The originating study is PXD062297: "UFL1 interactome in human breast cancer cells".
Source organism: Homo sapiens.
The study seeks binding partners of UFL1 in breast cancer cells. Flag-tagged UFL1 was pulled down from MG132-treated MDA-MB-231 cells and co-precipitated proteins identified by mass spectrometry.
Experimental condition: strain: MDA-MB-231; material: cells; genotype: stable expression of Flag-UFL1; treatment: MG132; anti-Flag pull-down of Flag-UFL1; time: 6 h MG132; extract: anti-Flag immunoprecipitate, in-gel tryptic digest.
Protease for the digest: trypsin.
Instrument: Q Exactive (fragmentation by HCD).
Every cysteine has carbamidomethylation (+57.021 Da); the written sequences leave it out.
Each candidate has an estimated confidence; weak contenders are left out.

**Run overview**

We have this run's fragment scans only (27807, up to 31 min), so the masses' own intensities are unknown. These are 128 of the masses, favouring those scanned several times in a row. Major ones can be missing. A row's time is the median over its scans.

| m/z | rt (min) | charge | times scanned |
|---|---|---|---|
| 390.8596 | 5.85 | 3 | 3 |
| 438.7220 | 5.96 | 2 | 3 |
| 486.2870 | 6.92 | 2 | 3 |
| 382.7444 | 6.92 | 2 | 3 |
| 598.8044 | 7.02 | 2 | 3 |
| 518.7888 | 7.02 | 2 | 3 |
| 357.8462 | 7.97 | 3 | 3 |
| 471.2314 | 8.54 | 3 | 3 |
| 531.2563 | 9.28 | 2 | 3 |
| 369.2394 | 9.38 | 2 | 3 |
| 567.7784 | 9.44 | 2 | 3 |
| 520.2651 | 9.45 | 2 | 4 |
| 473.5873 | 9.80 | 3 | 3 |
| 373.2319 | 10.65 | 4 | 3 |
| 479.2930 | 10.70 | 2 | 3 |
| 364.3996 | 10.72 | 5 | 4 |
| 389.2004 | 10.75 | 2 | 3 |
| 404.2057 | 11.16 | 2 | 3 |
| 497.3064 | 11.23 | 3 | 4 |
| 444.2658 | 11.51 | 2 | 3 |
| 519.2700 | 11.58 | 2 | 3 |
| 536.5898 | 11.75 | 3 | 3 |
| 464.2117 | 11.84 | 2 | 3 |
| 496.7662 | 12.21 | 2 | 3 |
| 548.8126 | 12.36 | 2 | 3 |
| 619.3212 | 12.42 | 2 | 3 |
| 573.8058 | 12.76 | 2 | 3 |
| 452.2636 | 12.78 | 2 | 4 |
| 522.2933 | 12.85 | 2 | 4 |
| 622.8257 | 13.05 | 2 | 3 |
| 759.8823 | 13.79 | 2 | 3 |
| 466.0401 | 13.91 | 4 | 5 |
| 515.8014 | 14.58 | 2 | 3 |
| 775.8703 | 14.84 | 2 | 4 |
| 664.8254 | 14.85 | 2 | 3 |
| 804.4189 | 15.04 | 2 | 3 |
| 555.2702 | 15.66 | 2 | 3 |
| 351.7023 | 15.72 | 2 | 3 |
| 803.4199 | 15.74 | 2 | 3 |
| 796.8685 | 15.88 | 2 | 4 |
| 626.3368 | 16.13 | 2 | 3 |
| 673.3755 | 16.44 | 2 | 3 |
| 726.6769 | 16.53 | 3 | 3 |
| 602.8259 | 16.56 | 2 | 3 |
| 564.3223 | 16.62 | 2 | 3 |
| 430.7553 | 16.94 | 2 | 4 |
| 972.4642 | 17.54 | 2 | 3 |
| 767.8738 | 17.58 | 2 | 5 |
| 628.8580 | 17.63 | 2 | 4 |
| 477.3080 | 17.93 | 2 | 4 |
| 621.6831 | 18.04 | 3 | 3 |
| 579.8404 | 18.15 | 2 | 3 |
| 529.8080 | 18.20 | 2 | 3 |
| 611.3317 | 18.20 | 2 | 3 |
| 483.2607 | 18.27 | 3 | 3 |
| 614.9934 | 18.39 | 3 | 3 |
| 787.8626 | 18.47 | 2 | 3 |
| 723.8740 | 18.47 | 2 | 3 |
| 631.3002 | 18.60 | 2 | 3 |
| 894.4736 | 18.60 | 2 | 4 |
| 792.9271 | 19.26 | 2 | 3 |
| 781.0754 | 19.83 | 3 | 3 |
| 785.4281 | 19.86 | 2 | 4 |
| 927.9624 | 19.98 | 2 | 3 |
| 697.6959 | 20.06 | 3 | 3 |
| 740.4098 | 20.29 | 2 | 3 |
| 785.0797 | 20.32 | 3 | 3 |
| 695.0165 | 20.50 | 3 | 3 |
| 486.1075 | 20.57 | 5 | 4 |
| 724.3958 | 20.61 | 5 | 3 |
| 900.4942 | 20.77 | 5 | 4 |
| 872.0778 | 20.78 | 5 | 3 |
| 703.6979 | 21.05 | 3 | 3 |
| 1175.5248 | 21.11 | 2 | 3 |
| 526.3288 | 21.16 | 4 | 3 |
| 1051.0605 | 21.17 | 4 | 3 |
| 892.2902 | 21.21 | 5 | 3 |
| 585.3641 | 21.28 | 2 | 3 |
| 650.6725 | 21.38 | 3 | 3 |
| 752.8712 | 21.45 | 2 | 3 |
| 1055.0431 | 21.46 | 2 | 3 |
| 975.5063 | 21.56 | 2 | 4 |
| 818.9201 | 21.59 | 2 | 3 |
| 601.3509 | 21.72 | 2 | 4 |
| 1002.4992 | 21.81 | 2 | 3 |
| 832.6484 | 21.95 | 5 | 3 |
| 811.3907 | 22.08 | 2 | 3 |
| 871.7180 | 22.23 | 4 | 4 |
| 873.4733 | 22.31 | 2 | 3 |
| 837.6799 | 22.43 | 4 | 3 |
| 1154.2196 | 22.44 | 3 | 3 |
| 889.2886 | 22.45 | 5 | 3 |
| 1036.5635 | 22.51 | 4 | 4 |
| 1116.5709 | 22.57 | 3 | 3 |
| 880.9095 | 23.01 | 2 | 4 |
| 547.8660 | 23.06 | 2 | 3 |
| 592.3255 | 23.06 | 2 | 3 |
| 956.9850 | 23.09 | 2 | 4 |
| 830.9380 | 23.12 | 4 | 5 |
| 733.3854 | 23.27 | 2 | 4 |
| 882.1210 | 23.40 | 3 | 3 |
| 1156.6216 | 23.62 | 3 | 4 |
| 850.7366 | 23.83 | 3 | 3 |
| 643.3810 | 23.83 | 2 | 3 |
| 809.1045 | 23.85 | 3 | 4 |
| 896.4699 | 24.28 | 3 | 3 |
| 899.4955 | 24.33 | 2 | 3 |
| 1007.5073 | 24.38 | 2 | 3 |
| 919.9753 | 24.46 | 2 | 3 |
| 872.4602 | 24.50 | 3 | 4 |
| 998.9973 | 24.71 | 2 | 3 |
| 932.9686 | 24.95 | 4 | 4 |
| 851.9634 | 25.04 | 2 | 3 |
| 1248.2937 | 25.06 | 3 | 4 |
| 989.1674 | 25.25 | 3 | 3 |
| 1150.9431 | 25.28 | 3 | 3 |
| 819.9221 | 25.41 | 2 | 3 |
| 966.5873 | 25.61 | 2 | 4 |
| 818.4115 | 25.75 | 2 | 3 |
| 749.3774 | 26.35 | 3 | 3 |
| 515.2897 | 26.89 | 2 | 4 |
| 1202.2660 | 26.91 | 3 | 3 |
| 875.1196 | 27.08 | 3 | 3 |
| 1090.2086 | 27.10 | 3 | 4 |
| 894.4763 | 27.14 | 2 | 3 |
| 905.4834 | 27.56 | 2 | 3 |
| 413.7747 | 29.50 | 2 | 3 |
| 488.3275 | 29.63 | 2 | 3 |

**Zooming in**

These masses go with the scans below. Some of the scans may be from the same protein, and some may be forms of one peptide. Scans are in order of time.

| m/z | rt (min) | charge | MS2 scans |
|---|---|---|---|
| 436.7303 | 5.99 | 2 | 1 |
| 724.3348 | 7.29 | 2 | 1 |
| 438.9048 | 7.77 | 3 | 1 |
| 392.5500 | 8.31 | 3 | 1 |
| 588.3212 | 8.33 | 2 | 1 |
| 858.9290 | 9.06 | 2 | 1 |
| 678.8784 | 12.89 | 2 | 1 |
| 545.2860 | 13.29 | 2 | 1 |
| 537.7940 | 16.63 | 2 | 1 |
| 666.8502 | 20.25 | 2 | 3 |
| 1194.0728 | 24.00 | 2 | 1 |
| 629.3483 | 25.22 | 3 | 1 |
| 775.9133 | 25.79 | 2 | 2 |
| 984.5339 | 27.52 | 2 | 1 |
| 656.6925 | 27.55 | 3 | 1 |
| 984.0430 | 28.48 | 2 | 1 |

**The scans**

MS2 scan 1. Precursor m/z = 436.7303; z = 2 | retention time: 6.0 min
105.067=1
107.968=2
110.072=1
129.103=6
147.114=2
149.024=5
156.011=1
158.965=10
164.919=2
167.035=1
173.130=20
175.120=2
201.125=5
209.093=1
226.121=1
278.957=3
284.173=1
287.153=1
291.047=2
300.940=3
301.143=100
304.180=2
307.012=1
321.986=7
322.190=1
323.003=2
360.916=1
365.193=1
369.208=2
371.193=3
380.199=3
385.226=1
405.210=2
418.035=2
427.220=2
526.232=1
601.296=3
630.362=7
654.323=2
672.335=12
Match: SIASETHK
ID confidence: leaning, 80%
Alternatives: something unlisted, doubtful, 20%
From: Poly(U)-binding-splicing factor PUF60 (PUF60, Q9UHX1), if the peptide is right
Ion assignments:
imm(H) 110.072
y1-18 129.103
y1 147.114
a2 173.130
b2 201.125
y2 284.173
y3 385.226
y5 601.296
y6-18 654.323
y6 672.335

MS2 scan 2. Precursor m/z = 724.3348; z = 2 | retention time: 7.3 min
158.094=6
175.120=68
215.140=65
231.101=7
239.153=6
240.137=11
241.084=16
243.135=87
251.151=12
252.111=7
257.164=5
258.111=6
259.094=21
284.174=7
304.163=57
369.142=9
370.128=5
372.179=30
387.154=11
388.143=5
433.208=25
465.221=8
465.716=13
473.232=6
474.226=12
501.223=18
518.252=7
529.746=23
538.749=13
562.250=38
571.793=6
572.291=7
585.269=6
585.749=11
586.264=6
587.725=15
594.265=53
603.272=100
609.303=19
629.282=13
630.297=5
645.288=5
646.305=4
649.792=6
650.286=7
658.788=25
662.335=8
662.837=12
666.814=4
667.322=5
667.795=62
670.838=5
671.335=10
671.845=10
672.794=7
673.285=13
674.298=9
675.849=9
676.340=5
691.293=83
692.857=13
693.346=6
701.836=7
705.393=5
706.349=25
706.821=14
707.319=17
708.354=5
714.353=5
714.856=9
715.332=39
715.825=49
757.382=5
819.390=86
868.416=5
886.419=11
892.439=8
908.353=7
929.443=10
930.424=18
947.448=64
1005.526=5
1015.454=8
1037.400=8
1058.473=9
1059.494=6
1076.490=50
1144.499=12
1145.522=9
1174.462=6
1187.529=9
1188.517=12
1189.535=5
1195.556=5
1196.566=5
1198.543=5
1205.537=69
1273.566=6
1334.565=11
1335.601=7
Match: LEEEQKEEEER
ID confidence: confident, 99%
From: DDRGK domain-containing protein 1 (DDRGK1, Q96HY6)
Ion assignments:
y1-17 158.094
y1 175.120
a2 215.140
int. EE-28 231.101
int. EE-18 241.084
b2 243.135
int. QK 257.164
int. EQ 258.111
int. EE 259.094
y2 304.163
int. EEQ-18 369.142
b3 372.179
int. EEQ 387.154
y3 433.208
y7-18^2 465.221
y7-17^2 465.716
y7^2 474.226
b4 501.223
y8-18^2 529.746
y8^2 538.749
y4 562.250
y9-18^2 594.265
y9^2 603.272
b5 629.282
y10-18^2 658.788
y10^2 667.795
y5-18 673.285
y5 691.293
precursor-18^2 715.332
precursor-17^2 715.825
b6 757.382
y6 819.390
b7-18 868.416
b7 886.419
y7-18 929.443
y7-17 930.424
y7 947.448
b8 1015.454
y8-18 1058.473
y8 1076.490
b9 1144.499
y9-18 1187.529
y9-17 1188.517
y9 1205.537
y10 1334.565

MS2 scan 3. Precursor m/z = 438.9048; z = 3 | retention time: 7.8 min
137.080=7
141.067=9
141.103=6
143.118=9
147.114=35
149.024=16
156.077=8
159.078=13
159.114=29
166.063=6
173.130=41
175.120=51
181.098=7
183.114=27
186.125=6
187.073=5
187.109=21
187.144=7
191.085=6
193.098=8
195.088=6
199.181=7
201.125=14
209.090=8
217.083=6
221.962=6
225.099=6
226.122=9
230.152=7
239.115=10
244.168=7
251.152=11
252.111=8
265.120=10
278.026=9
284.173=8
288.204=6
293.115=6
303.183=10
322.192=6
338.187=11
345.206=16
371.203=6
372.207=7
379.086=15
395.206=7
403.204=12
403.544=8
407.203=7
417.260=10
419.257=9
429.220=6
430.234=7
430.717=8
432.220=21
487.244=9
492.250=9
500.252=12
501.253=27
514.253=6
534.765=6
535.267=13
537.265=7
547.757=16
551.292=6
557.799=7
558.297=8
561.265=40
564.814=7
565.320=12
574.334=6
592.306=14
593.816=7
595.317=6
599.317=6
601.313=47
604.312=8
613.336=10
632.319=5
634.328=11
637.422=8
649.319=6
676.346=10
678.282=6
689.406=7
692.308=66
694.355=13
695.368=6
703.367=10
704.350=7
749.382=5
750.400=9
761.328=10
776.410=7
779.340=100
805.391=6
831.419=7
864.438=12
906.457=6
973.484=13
Match: ISLHNHLESHK
ID confidence: confident, 99%
From: Zinc finger Y-chromosomal protein (ZFY, P08048) (or a close relative)
Ion assignments:
y1 147.114
a2 173.130
b2-18 183.114
b2 201.125
y2 284.173
int. SLH 338.187
y3 371.203
y8-18^2 492.250
y4 500.252
y8^2 501.253
y9^2 557.799
y9^2+i 558.297
b5 565.320
y10-18^2 592.306
y5-18 595.317
y10^2 601.313
y5 613.336
y6 750.400
y7 864.438

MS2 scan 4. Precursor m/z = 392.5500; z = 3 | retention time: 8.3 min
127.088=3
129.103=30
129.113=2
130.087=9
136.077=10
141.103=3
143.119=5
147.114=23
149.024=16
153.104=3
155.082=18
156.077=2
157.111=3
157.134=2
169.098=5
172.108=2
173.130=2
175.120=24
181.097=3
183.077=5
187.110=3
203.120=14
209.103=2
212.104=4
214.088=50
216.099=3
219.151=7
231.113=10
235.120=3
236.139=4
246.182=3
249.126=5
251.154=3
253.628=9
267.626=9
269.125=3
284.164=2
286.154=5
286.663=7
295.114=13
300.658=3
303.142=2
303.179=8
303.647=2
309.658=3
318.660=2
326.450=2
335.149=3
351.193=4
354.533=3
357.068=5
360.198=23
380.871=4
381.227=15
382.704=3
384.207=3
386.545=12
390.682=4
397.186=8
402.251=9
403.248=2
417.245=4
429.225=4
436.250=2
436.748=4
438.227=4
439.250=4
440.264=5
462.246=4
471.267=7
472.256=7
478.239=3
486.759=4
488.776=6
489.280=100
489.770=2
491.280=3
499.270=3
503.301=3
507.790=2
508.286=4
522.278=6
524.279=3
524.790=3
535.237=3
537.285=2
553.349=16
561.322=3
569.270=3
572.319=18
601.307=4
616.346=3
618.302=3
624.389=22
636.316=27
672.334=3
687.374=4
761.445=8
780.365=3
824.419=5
Match: QASQHALRPAP
ID confidence: confident, 99%
From: Protein unc-13 homolog D (UNC13D, Q70J99)
Ion assignments:
imm(R) 129.113
y2-18 169.098
a2 172.108
b2-17 183.077
y2 187.110
b5-18^2 267.626
b3-18 269.125
y3 284.164
b6-18^2 303.142
y7^2 381.227
precursor-18^3 386.545
b4-18 397.186
y8-17^2 436.748
b8-17^2 438.227
y4 440.264
b9-17^2 486.759
y9^2 488.776
b10-17^2 522.278
b5-17 535.237
y5 553.349
y6 624.389
y7 761.445

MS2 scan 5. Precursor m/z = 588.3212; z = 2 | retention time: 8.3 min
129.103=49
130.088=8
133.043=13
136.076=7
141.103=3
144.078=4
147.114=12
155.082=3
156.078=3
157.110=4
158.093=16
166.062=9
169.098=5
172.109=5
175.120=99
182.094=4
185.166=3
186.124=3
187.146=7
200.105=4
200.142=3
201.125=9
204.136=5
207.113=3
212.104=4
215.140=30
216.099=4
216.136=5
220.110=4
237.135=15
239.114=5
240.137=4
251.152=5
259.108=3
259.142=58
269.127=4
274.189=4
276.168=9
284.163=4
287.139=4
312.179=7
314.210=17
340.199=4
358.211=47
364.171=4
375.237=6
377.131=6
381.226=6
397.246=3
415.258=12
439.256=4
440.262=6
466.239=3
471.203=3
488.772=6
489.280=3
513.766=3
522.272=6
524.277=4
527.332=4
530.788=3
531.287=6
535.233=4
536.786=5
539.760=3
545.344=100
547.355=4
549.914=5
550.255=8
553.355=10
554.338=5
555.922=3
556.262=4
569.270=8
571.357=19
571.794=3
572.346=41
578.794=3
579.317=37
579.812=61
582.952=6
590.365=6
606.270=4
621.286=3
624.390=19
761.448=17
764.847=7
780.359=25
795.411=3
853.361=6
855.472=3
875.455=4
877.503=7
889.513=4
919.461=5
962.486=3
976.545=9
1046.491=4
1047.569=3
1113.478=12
Same neutral mass as scan 4, in a different charge state and at about the same time. Shared peaks include that scan's y3, y4, y5, y6, y7, y7^2 and y9^2.
Match: QASQHALRPAP
ID confidence: confident, 99%
From: Protein unc-13 homolog D (UNC13D, Q70J99)
Ion assignments:
y2-18 169.098
a2 172.109
b2-18 182.094
b2 200.105
a3 259.142
b3-18 269.127
y3 284.163
b3 287.139
y7^2 381.226
y4 440.262
y9^2 488.772
b10-17^2 522.272
b10^2 530.788
b5-17 535.233
y5 553.355
precursor-18^2 579.317
precursor-17^2 579.812
b6-17 606.270
y6 624.390
y7 761.448
b8-17 875.455
y8 889.513
y9 976.545
y10 1047.569

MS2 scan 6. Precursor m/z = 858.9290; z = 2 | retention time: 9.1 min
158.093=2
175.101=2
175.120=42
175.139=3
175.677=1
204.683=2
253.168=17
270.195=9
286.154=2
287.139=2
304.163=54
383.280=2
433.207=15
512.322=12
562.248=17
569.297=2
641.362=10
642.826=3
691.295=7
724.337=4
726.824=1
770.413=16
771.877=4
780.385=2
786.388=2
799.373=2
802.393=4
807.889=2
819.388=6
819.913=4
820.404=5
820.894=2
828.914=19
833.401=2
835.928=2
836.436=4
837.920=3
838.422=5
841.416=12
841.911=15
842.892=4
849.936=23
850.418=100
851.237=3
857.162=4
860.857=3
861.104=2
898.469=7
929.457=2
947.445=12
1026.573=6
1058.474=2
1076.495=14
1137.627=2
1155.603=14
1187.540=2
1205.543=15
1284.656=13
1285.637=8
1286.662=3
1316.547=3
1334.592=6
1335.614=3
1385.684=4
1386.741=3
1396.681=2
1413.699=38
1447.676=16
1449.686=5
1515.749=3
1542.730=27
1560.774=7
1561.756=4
Compared with scan 2, this peptide measures about 269.19 Da heavier. The peaks in common include scan 2's y3, y4, y5, y6, y7, y8, y9 and y10. Moved by the same mass: that scan's b2 to 512.322 (b4 here), b3 to 641.362 (b5 here), b4 to 770.413 (b6 here), b5 to 898.469 (b7 here), b6 to 1026.573 (b8 here).
Match: LRLEEEQKEEEER
ID confidence: confident, 99%
From: DDRGK domain-containing protein 1 (DDRGK1, Q96HY6)
Ion assignments:
y1-17 158.093
y1 175.120
b2-17 253.168
b2 270.195
y2-18 286.154
y2-17 287.139
y2 304.163
b3 383.280
y3 433.207
b4 512.322
y4 562.248
b9-18^2 569.297
b5 641.362
b10^2 642.826
y5 691.295
y11^2 724.337
b6 770.413
b12^2 771.877
y12^2 802.393
y6 819.388
precursor-18^2 849.936
precursor-17^2 850.418
b7 898.469
y7-18 929.457
y7 947.445
b8 1026.573
y8-18 1058.474
y8 1076.495
b9 1155.603
y9-18 1187.540
y9 1205.543
b10 1284.656
y10-18 1316.547
y10 1334.592
b11-17 1396.681
b11 1413.699
y11 1447.676
b12 1542.730

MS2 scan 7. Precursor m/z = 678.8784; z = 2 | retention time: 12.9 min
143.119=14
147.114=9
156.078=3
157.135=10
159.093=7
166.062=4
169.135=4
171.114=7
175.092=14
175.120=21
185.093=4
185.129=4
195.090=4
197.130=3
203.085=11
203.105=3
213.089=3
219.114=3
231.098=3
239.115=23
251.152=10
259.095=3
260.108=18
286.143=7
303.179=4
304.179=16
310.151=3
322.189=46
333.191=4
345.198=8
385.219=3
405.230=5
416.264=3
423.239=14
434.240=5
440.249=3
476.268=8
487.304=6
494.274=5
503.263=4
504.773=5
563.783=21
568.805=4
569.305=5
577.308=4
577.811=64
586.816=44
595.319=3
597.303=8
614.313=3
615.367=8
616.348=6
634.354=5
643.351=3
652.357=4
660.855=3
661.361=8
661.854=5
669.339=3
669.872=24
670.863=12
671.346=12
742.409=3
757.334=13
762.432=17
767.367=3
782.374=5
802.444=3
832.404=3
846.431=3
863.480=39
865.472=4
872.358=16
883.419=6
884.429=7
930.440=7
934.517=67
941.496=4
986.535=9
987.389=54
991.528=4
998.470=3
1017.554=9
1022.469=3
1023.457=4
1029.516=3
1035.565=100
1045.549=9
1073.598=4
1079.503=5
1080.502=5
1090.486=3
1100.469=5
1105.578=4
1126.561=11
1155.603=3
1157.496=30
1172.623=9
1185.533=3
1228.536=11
Match: ALHTATFQALQR
ID confidence: confident, 99%
From: Protein unc-13 homolog D (UNC13D, Q70J99)
Ion assignments:
a2 157.135
y1 175.120
b2 185.129
int. HT 239.115
int. LH 251.152
y2 303.179
b3-18 304.179
int. HTA 310.151
b3 322.189
b4-18 405.230
y3 416.264
b4 423.239
b5-18 476.268
y4 487.304
b5 494.274
b6-18 577.308
y10-18^2 577.811
y10^2 586.816
b6 595.319
y5 615.367
y11-18^2 634.354
y11^2 643.351
precursor-18^2 669.872
y6 762.432
y7 863.480
y8 934.517
b9 941.496
y9-18 1017.554
y9 1035.565
y10-17 1155.603
y10 1172.623

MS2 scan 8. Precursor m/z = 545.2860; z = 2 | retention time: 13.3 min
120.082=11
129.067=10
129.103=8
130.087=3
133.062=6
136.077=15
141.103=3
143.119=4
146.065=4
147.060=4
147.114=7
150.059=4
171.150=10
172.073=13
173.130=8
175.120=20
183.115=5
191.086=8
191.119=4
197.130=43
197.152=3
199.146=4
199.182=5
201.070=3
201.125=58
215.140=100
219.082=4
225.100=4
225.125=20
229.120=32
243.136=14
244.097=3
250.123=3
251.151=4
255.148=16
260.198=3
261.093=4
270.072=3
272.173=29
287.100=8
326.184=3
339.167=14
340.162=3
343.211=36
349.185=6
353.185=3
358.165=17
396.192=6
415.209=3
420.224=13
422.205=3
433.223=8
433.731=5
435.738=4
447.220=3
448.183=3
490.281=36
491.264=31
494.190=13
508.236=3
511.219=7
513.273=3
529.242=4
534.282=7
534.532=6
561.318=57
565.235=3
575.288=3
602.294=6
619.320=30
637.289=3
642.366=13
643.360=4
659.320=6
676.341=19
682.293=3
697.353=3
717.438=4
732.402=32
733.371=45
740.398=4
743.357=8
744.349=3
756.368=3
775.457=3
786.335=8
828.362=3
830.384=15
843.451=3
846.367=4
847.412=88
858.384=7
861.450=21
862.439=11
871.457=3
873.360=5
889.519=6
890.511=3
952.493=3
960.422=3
Match: DLELQAASSR
ID confidence: confident, 99%
From: Protein unc-13 homolog D (UNC13D, Q70J99)
Ion assignments:
y1 175.120
a2 201.125
b2 229.120
y3 349.185
b3 358.165
y4 420.224
y5 491.264
y6-17 602.294
y6 619.320
y7 732.402
y8 861.450

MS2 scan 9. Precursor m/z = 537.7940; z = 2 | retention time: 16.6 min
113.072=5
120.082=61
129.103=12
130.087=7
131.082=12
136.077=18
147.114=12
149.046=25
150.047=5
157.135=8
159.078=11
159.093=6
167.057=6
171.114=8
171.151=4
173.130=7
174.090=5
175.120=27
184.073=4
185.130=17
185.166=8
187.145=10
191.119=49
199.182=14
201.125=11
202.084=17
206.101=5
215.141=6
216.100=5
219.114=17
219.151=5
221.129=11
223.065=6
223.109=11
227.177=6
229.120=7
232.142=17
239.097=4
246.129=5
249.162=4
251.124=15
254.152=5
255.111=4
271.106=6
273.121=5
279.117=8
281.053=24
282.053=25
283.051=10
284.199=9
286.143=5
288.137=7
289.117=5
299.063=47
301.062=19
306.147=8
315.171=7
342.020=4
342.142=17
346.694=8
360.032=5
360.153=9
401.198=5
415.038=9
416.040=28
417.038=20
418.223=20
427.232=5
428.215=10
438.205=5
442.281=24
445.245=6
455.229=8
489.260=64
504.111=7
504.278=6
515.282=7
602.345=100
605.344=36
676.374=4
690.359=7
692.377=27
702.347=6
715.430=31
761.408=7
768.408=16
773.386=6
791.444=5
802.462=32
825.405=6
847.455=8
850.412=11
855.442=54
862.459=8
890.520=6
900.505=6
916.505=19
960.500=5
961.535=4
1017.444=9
Match: ASNSLIAWGR
ID confidence: confident, 99%
From: DDRGK domain-containing protein 1 (DDRGK1, Q96HY6)
Ion assignments:
a2 131.082
b2 159.078
imm(W) 159.093
y1 175.120
y2 232.142
b3-18 255.111
int. SNS-18 271.106
b3 273.121
int. SNS 289.117
int. NSL 315.171
b4-18 342.142
b4 360.153
y3-17 401.198
y3 418.223
b5-18 455.229
y4 489.260
y5 602.345
y6 715.430
y7 802.462
y8 916.505

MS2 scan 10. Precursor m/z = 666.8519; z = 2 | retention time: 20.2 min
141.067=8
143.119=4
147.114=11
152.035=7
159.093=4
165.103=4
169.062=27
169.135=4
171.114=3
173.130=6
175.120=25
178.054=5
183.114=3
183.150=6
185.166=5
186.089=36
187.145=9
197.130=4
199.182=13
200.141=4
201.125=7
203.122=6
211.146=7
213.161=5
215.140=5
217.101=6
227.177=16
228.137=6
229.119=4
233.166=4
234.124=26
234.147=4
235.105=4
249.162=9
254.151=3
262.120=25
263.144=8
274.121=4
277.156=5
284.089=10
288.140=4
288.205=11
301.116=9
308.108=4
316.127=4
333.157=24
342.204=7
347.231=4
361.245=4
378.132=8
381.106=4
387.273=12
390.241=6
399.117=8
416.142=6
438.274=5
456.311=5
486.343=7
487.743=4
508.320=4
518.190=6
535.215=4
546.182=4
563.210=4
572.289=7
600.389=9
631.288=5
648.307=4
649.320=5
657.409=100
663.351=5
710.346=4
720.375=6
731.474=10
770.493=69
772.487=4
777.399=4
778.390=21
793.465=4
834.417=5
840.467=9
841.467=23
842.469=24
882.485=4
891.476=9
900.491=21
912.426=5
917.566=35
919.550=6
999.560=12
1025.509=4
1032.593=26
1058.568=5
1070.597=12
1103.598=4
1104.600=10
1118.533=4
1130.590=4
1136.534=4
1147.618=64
Match: GQDDFLGNVVLR
ID confidence: confident, 99%
From: Protein unc-13 homolog D (UNC13D, Q70J99)
Ion assignments:
int. LG-28 143.119
b2-17 169.062
int. LG 171.114
y1 175.120
int. VL-28 185.166
b2 186.089
int. VL 213.161
b3-17 284.089
y2 288.205
b3 301.116
int. DDF 378.132
y3 387.273
b4-17 399.117
b4 416.142
y4 486.343
a5 535.215
b5-17 546.182
b5 563.210
y5 600.389
y6 657.409
y7 770.493
y8 917.566
y9 1032.593
y10-17 1130.590
y10 1147.618

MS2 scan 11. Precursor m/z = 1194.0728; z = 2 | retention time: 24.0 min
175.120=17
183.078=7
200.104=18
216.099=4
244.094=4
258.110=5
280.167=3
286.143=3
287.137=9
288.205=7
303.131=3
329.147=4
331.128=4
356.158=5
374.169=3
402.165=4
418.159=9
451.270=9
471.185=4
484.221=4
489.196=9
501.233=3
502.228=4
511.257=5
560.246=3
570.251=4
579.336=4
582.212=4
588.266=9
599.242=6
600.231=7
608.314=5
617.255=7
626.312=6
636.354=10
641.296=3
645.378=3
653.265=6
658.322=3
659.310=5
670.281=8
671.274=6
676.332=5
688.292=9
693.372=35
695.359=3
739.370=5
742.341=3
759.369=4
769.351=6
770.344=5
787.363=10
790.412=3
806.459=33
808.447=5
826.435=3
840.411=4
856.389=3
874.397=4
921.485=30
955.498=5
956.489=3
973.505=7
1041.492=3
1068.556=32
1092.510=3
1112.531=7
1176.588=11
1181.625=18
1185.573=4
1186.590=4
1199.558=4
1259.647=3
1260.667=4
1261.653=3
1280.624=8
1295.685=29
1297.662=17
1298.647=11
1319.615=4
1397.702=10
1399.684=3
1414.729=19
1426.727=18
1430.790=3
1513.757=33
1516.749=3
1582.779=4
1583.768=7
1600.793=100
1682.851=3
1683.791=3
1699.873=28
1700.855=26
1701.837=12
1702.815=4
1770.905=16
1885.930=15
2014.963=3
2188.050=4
Match: AQSSQDAVSSMNLFDLGGQYLR
ID confidence: confident, 99%
From: Poly(U)-binding-splicing factor PUF60 (PUF60, Q9UHX1)
Ion assignments:
y1 175.120
b2-17 183.078
b2 200.104
int. QS 216.099
int. QD 244.094
int. DAV 286.143
b3 287.137
y2 288.205
int. QSS 303.131
int. SQD 331.128
b4-18 356.158
b4 374.169
int. SQDA 402.165
int. SSQD 418.159
y3 451.270
b5-18 484.221
b5 502.228
b6-18 599.242
b6-17 600.231
b6 617.255
y5 636.354
b7-18 670.281
b7-17 671.274
b7 688.292
y6 693.372
a8 759.369
b8-18 769.351
b8-17 770.344
b8 787.363
y7 806.459
b9-18 856.389
b9 874.397
y8 921.485
y9 1068.556
precursor-17^2 1185.573
y11 1295.685
y12 1426.727
y13 1513.757
y14-18 1582.779
y14-17 1583.768
y14 1600.793
y15 1699.873
y16 1770.905
y17 1885.930
y20 2188.050

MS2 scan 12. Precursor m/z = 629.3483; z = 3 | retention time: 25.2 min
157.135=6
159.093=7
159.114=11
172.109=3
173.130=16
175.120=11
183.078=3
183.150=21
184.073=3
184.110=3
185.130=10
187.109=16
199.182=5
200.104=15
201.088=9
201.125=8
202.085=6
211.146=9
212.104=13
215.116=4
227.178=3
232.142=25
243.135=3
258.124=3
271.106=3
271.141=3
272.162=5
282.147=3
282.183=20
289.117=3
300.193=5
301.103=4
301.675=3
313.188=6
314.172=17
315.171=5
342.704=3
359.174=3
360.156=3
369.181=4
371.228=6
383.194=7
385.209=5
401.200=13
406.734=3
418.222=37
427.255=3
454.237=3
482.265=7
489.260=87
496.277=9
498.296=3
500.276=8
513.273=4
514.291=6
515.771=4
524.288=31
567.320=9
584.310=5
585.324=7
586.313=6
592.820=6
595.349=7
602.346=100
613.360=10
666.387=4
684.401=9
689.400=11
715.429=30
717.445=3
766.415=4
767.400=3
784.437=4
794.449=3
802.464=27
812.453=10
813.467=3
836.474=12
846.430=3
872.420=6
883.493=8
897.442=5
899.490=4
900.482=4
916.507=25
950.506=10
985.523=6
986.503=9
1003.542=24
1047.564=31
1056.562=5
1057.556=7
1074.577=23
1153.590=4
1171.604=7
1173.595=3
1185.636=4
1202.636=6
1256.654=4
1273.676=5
Relative to scan 9, this peptide measures about 811.45 Da heavier. The peaks in common include that scan's y1, y2, y3, y4, y5, y6, y7 and y8. Shifted by that mass: that scan's b4 to 1171.604 (b12 here).
Match: VSIAELAQASNSLIAWGR
ID confidence: confident, 99%
From: DDRGK domain-containing protein 1 (DDRGK1, Q96HY6)
Ion assignments:
int. IA-28 157.135
imm(W) 159.093
a2 159.114
int. AQ-28 172.109
int. SI-28 173.130
y1 175.120
int. AE-18 183.078
int. SN-18 184.073
int. IA 185.130
b2 187.109
int. LI-28 199.182
int. AQ 200.104
int. AE 201.088
int. SI 201.125
int. SN 202.085
y2-17 215.116
int. LI 227.178
y2 232.142
int. EL 243.135
int. AW 258.124
int. SNS-18 271.106
int. AQA 271.141
int. SIA 272.162
b3-18 282.183
int. SNS 289.117
b3 300.193
y5^2 301.675
int. LAQ 313.188
int. IAE 314.172
int. NSL 315.171
int. ASNS 360.156
b4 371.228
int. AELA 385.209
y3-17 401.200
y3 418.222
int. IAEL 427.255
b5-18 482.265
y4 489.260
b5 500.276
y5-17 585.324
y11-18^2 592.820
b6-18 595.349
y5 602.346
b6 613.360
b7-18 666.387
b7 684.401
y6 715.429
b8-18 794.449
y7 802.464
b8 812.453
b9 883.493
y8 916.507
y9-18 985.523
y9-17 986.503
y9 1003.542
y10-18 1056.562
y10-17 1057.556
y10 1074.577
b12-18 1153.590
b12 1171.604
y11 1202.636
y12-17 1256.654
y12 1273.676

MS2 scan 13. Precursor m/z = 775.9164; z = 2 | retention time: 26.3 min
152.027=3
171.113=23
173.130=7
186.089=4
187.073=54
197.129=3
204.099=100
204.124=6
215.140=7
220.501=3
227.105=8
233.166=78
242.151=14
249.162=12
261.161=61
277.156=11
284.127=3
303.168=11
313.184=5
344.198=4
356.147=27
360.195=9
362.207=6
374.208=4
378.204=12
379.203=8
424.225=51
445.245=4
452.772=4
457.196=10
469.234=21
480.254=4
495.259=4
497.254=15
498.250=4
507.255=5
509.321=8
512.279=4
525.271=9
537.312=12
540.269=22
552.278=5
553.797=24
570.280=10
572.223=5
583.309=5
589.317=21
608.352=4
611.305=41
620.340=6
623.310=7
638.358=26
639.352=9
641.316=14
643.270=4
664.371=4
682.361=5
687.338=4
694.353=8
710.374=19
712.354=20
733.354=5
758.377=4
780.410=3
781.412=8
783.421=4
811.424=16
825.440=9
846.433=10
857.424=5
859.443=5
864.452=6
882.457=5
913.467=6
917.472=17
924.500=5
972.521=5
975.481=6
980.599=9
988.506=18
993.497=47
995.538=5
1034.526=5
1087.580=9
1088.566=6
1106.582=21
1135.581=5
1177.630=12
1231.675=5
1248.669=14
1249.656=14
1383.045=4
Match: FIYITPEELAAVAN
ID confidence: confident, 99%
From: DDRGK domain-containing protein 1 (DDRGK1, Q96HY6)
Ion assignments:
int. AV 171.113
y2-18 186.089
y2-17 187.073
int. IT-18 197.129
y2 204.099
int. IT 215.140
int. PE 227.105
a2 233.166
int. AAV 242.151
int. IY-28 249.162
b2 261.161
int. IY 277.156
y3 303.168
int. PEE 356.147
int. YIT-18 360.195
y4 374.208
int. YIT 378.204
b3 424.225
y5 445.245
int. TPEE 457.196
int. PEEL 469.234
b4 537.312
int. PEELA 540.269
int. PEELAA 611.305
b5 638.358
b7 864.452
y9 913.467
b8-18 975.481
b8 993.497
b9-18 1088.566
b9 1106.582
b10 1177.630
b11 1248.669

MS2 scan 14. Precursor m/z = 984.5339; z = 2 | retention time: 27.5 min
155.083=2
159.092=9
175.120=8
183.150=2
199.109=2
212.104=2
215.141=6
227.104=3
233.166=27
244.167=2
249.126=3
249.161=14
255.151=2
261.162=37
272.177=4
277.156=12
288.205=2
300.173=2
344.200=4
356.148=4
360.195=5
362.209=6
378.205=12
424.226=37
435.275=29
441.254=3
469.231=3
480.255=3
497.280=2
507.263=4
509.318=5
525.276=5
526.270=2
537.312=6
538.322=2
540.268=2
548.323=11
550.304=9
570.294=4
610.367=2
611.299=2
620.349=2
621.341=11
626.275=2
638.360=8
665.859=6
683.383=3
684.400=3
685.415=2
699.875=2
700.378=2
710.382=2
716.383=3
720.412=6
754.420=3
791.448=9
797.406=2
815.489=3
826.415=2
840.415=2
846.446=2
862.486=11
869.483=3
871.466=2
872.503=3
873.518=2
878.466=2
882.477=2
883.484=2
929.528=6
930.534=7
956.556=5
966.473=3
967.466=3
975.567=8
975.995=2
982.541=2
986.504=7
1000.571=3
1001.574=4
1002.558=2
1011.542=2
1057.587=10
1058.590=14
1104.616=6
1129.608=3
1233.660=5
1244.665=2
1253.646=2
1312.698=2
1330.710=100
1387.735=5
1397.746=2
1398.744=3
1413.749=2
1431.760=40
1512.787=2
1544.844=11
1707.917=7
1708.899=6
Against scan 13, this peptide measures about 417.24 Da heavier. Shared peaks include that scan's b2, b3, b4 and b5. Shifted by that mass: scan 13's y2 to 621.341 (y5 here), y3 to 720.412 (y6 here), y4 to 791.448 (y7 here), y5 to 862.486 (y8 here), y9 to 1330.710 (y12 here).
Match: FIYITPEELAAVAN[Deamidated]FIR
ID confidence: confident, 99%
From: DDRGK domain-containing protein 1 (DDRGK1, Q96HY6)
Ion assignments:
y1 175.120
int. TP 199.109
int. IT 215.141
int. PE 227.104
a2 233.166
int. IY-28 249.161
b2 261.162
int. IY 277.156
y2 288.205
int. PEE 356.148
int. YIT-18 360.195
int. YIT 378.205
b3 424.226
y3 435.275
int. PEEL 469.231
a4 509.318
b4 537.312
int. PEELA 540.268
y4 550.304
a5 610.367
b5-18 620.349
y5 621.341
b5 638.360
y12^2 665.859
y13^2 716.383
y6 720.412
y7 791.448
b7-18 846.446
y8 862.486
y9 975.567
y10 1104.616
y11 1233.660
y12-18 1312.698
y12 1330.710
y13-18 1413.749
y13 1431.760
y14 1544.844
y15 1707.917

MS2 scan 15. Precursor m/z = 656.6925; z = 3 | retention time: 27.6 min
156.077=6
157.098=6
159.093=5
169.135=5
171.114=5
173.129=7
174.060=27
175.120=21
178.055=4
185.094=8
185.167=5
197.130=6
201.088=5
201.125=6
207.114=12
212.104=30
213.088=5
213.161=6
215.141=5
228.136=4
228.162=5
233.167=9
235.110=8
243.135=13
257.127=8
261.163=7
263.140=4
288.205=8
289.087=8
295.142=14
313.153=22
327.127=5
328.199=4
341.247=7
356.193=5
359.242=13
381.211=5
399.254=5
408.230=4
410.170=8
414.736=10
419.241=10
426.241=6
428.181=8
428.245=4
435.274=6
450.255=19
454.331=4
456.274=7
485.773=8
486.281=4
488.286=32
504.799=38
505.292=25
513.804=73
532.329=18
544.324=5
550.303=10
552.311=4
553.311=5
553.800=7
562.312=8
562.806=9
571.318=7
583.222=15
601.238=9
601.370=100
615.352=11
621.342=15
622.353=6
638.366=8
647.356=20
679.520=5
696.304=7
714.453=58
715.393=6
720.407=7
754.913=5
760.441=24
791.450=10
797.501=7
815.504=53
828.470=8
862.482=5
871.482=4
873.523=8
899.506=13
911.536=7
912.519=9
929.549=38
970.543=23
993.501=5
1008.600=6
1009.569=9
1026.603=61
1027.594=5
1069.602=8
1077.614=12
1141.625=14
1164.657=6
Same neutral mass as scan 14, at another charge and at about the same time. Shared peaks include scan 14's y1, y2, y3, y4, y5, y6, y7 and y8.
Match: FIYITPEELAAVAN[Deamidated]FIR
ID confidence: fairly confident, 90%
From: DDRGK domain-containing protein 1 (DDRGK1, Q96HY6)
Ion assignments:
y1 175.120
a2 233.167
b2 261.163
y2 288.205
y3 435.274
y9^2 488.286
y4 550.303
y5 621.342
b5 638.366
y6 720.407
y7 791.450
y8 862.482
b8 993.501

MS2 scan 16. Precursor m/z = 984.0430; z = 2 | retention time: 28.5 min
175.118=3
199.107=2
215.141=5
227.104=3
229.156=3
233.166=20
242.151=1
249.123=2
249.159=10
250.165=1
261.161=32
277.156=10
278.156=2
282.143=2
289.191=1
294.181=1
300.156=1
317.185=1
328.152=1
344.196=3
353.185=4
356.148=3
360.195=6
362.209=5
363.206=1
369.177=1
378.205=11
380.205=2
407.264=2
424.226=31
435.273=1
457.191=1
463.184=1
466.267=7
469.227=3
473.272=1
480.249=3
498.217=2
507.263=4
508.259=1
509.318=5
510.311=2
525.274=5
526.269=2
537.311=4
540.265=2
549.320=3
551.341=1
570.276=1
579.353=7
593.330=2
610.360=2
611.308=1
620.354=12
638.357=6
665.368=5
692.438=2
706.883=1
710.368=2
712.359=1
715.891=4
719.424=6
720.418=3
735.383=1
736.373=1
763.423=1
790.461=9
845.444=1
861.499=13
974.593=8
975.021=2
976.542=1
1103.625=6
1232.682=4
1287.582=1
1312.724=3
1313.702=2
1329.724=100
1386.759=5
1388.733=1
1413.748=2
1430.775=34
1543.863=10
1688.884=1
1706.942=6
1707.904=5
Compared with scan 14, this peptide measures about 0.98 Da lighter. Shared peaks include that scan's b2, b3, b4, b5, y1 and y3. Moved by the same mass: that scan's y4 to 549.320, y5 to 620.354, y6 to 719.424, y7 to 790.461, y8 to 861.499.
Match: FIYITPEELAAVANFIR
ID confidence: confident, 99%
From: DDRGK domain-containing protein 1 (DDRGK1, Q96HY6)
Ion assignments:
y1 175.118
int. TP 199.107
int. IT 215.141
int. PE 227.104
a2 233.166
int. AAV 242.151
b2 261.161
int. IY 277.156
int. TPE 328.152
int. PEE 356.148
int. YIT-18 360.195
int. YIT 378.205
b3 424.226
y3 435.273
a4 509.318
b4 537.311
y4 549.320
a5 610.360
int. PEELAA 611.308
y5 620.354
b5 638.357
y12^2 665.368
y13-18^2 706.883
y13^2 715.891
y6 719.424
y14-18^2 763.423
y7 790.461
y15-17^2 845.444
y8 861.499
y9 974.593
y10 1103.625
y11 1232.682
y12 1329.724
y13-17 1413.748
y13 1430.775
y14 1543.863
y15 1706.942

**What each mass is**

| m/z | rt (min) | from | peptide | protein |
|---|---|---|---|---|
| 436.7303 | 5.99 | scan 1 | SIASETHK (uncertain) | PUF60, if the peptide is right |
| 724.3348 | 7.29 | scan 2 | LEEEQKEEEER | DDRGK1 |
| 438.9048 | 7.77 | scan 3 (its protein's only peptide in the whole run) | ISLHNHLESHK | ZFY (or a close relative) (rests on one peptide) |
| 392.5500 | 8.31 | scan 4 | QASQHALRPAP | UNC13D |
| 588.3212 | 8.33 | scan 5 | QASQHALRPAP | UNC13D |
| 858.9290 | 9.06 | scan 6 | LRLEEEQKEEEER | DDRGK1 |
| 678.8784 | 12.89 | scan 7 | ALHTATFQALQR | UNC13D |
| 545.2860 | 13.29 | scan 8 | DLELQAASSR | UNC13D |
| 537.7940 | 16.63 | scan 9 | ASNSLIAWGR | DDRGK1 |
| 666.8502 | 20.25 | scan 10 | GQDDFLGNVVLR | UNC13D |
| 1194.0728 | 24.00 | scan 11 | AQSSQDAVSSMNLFDLGGQYLR | PUF60 |
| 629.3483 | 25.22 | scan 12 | VSIAELAQASNSLIAWGR | DDRGK1 |
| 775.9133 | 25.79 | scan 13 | FIYITPEELAAVAN | DDRGK1 |
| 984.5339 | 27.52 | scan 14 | FIYITPEELAAVAN[Deamidated]FIR | DDRGK1 |
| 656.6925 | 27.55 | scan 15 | FIYITPEELAAVAN[Deamidated]FIR | DDRGK1 |
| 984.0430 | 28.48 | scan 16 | FIYITPEELAAVANFIR | DDRGK1 |

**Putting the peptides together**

- Scans 2, 6, 9, 12, 13, 14, 15 and 16: 6 peptides of DDRGK domain-containing protein 1 (DDRGK1, Q96HY6). These scans cover residues 163-175, 268-284 and 289-306 of its 314 residues.
- Scans 4, 5, 7, 8 and 10: 4 peptides of Protein unc-13 homolog D (UNC13D, Q70J99). These scans cover residues 238-249, 868-889 and 1080-1090 of its 1090 residues.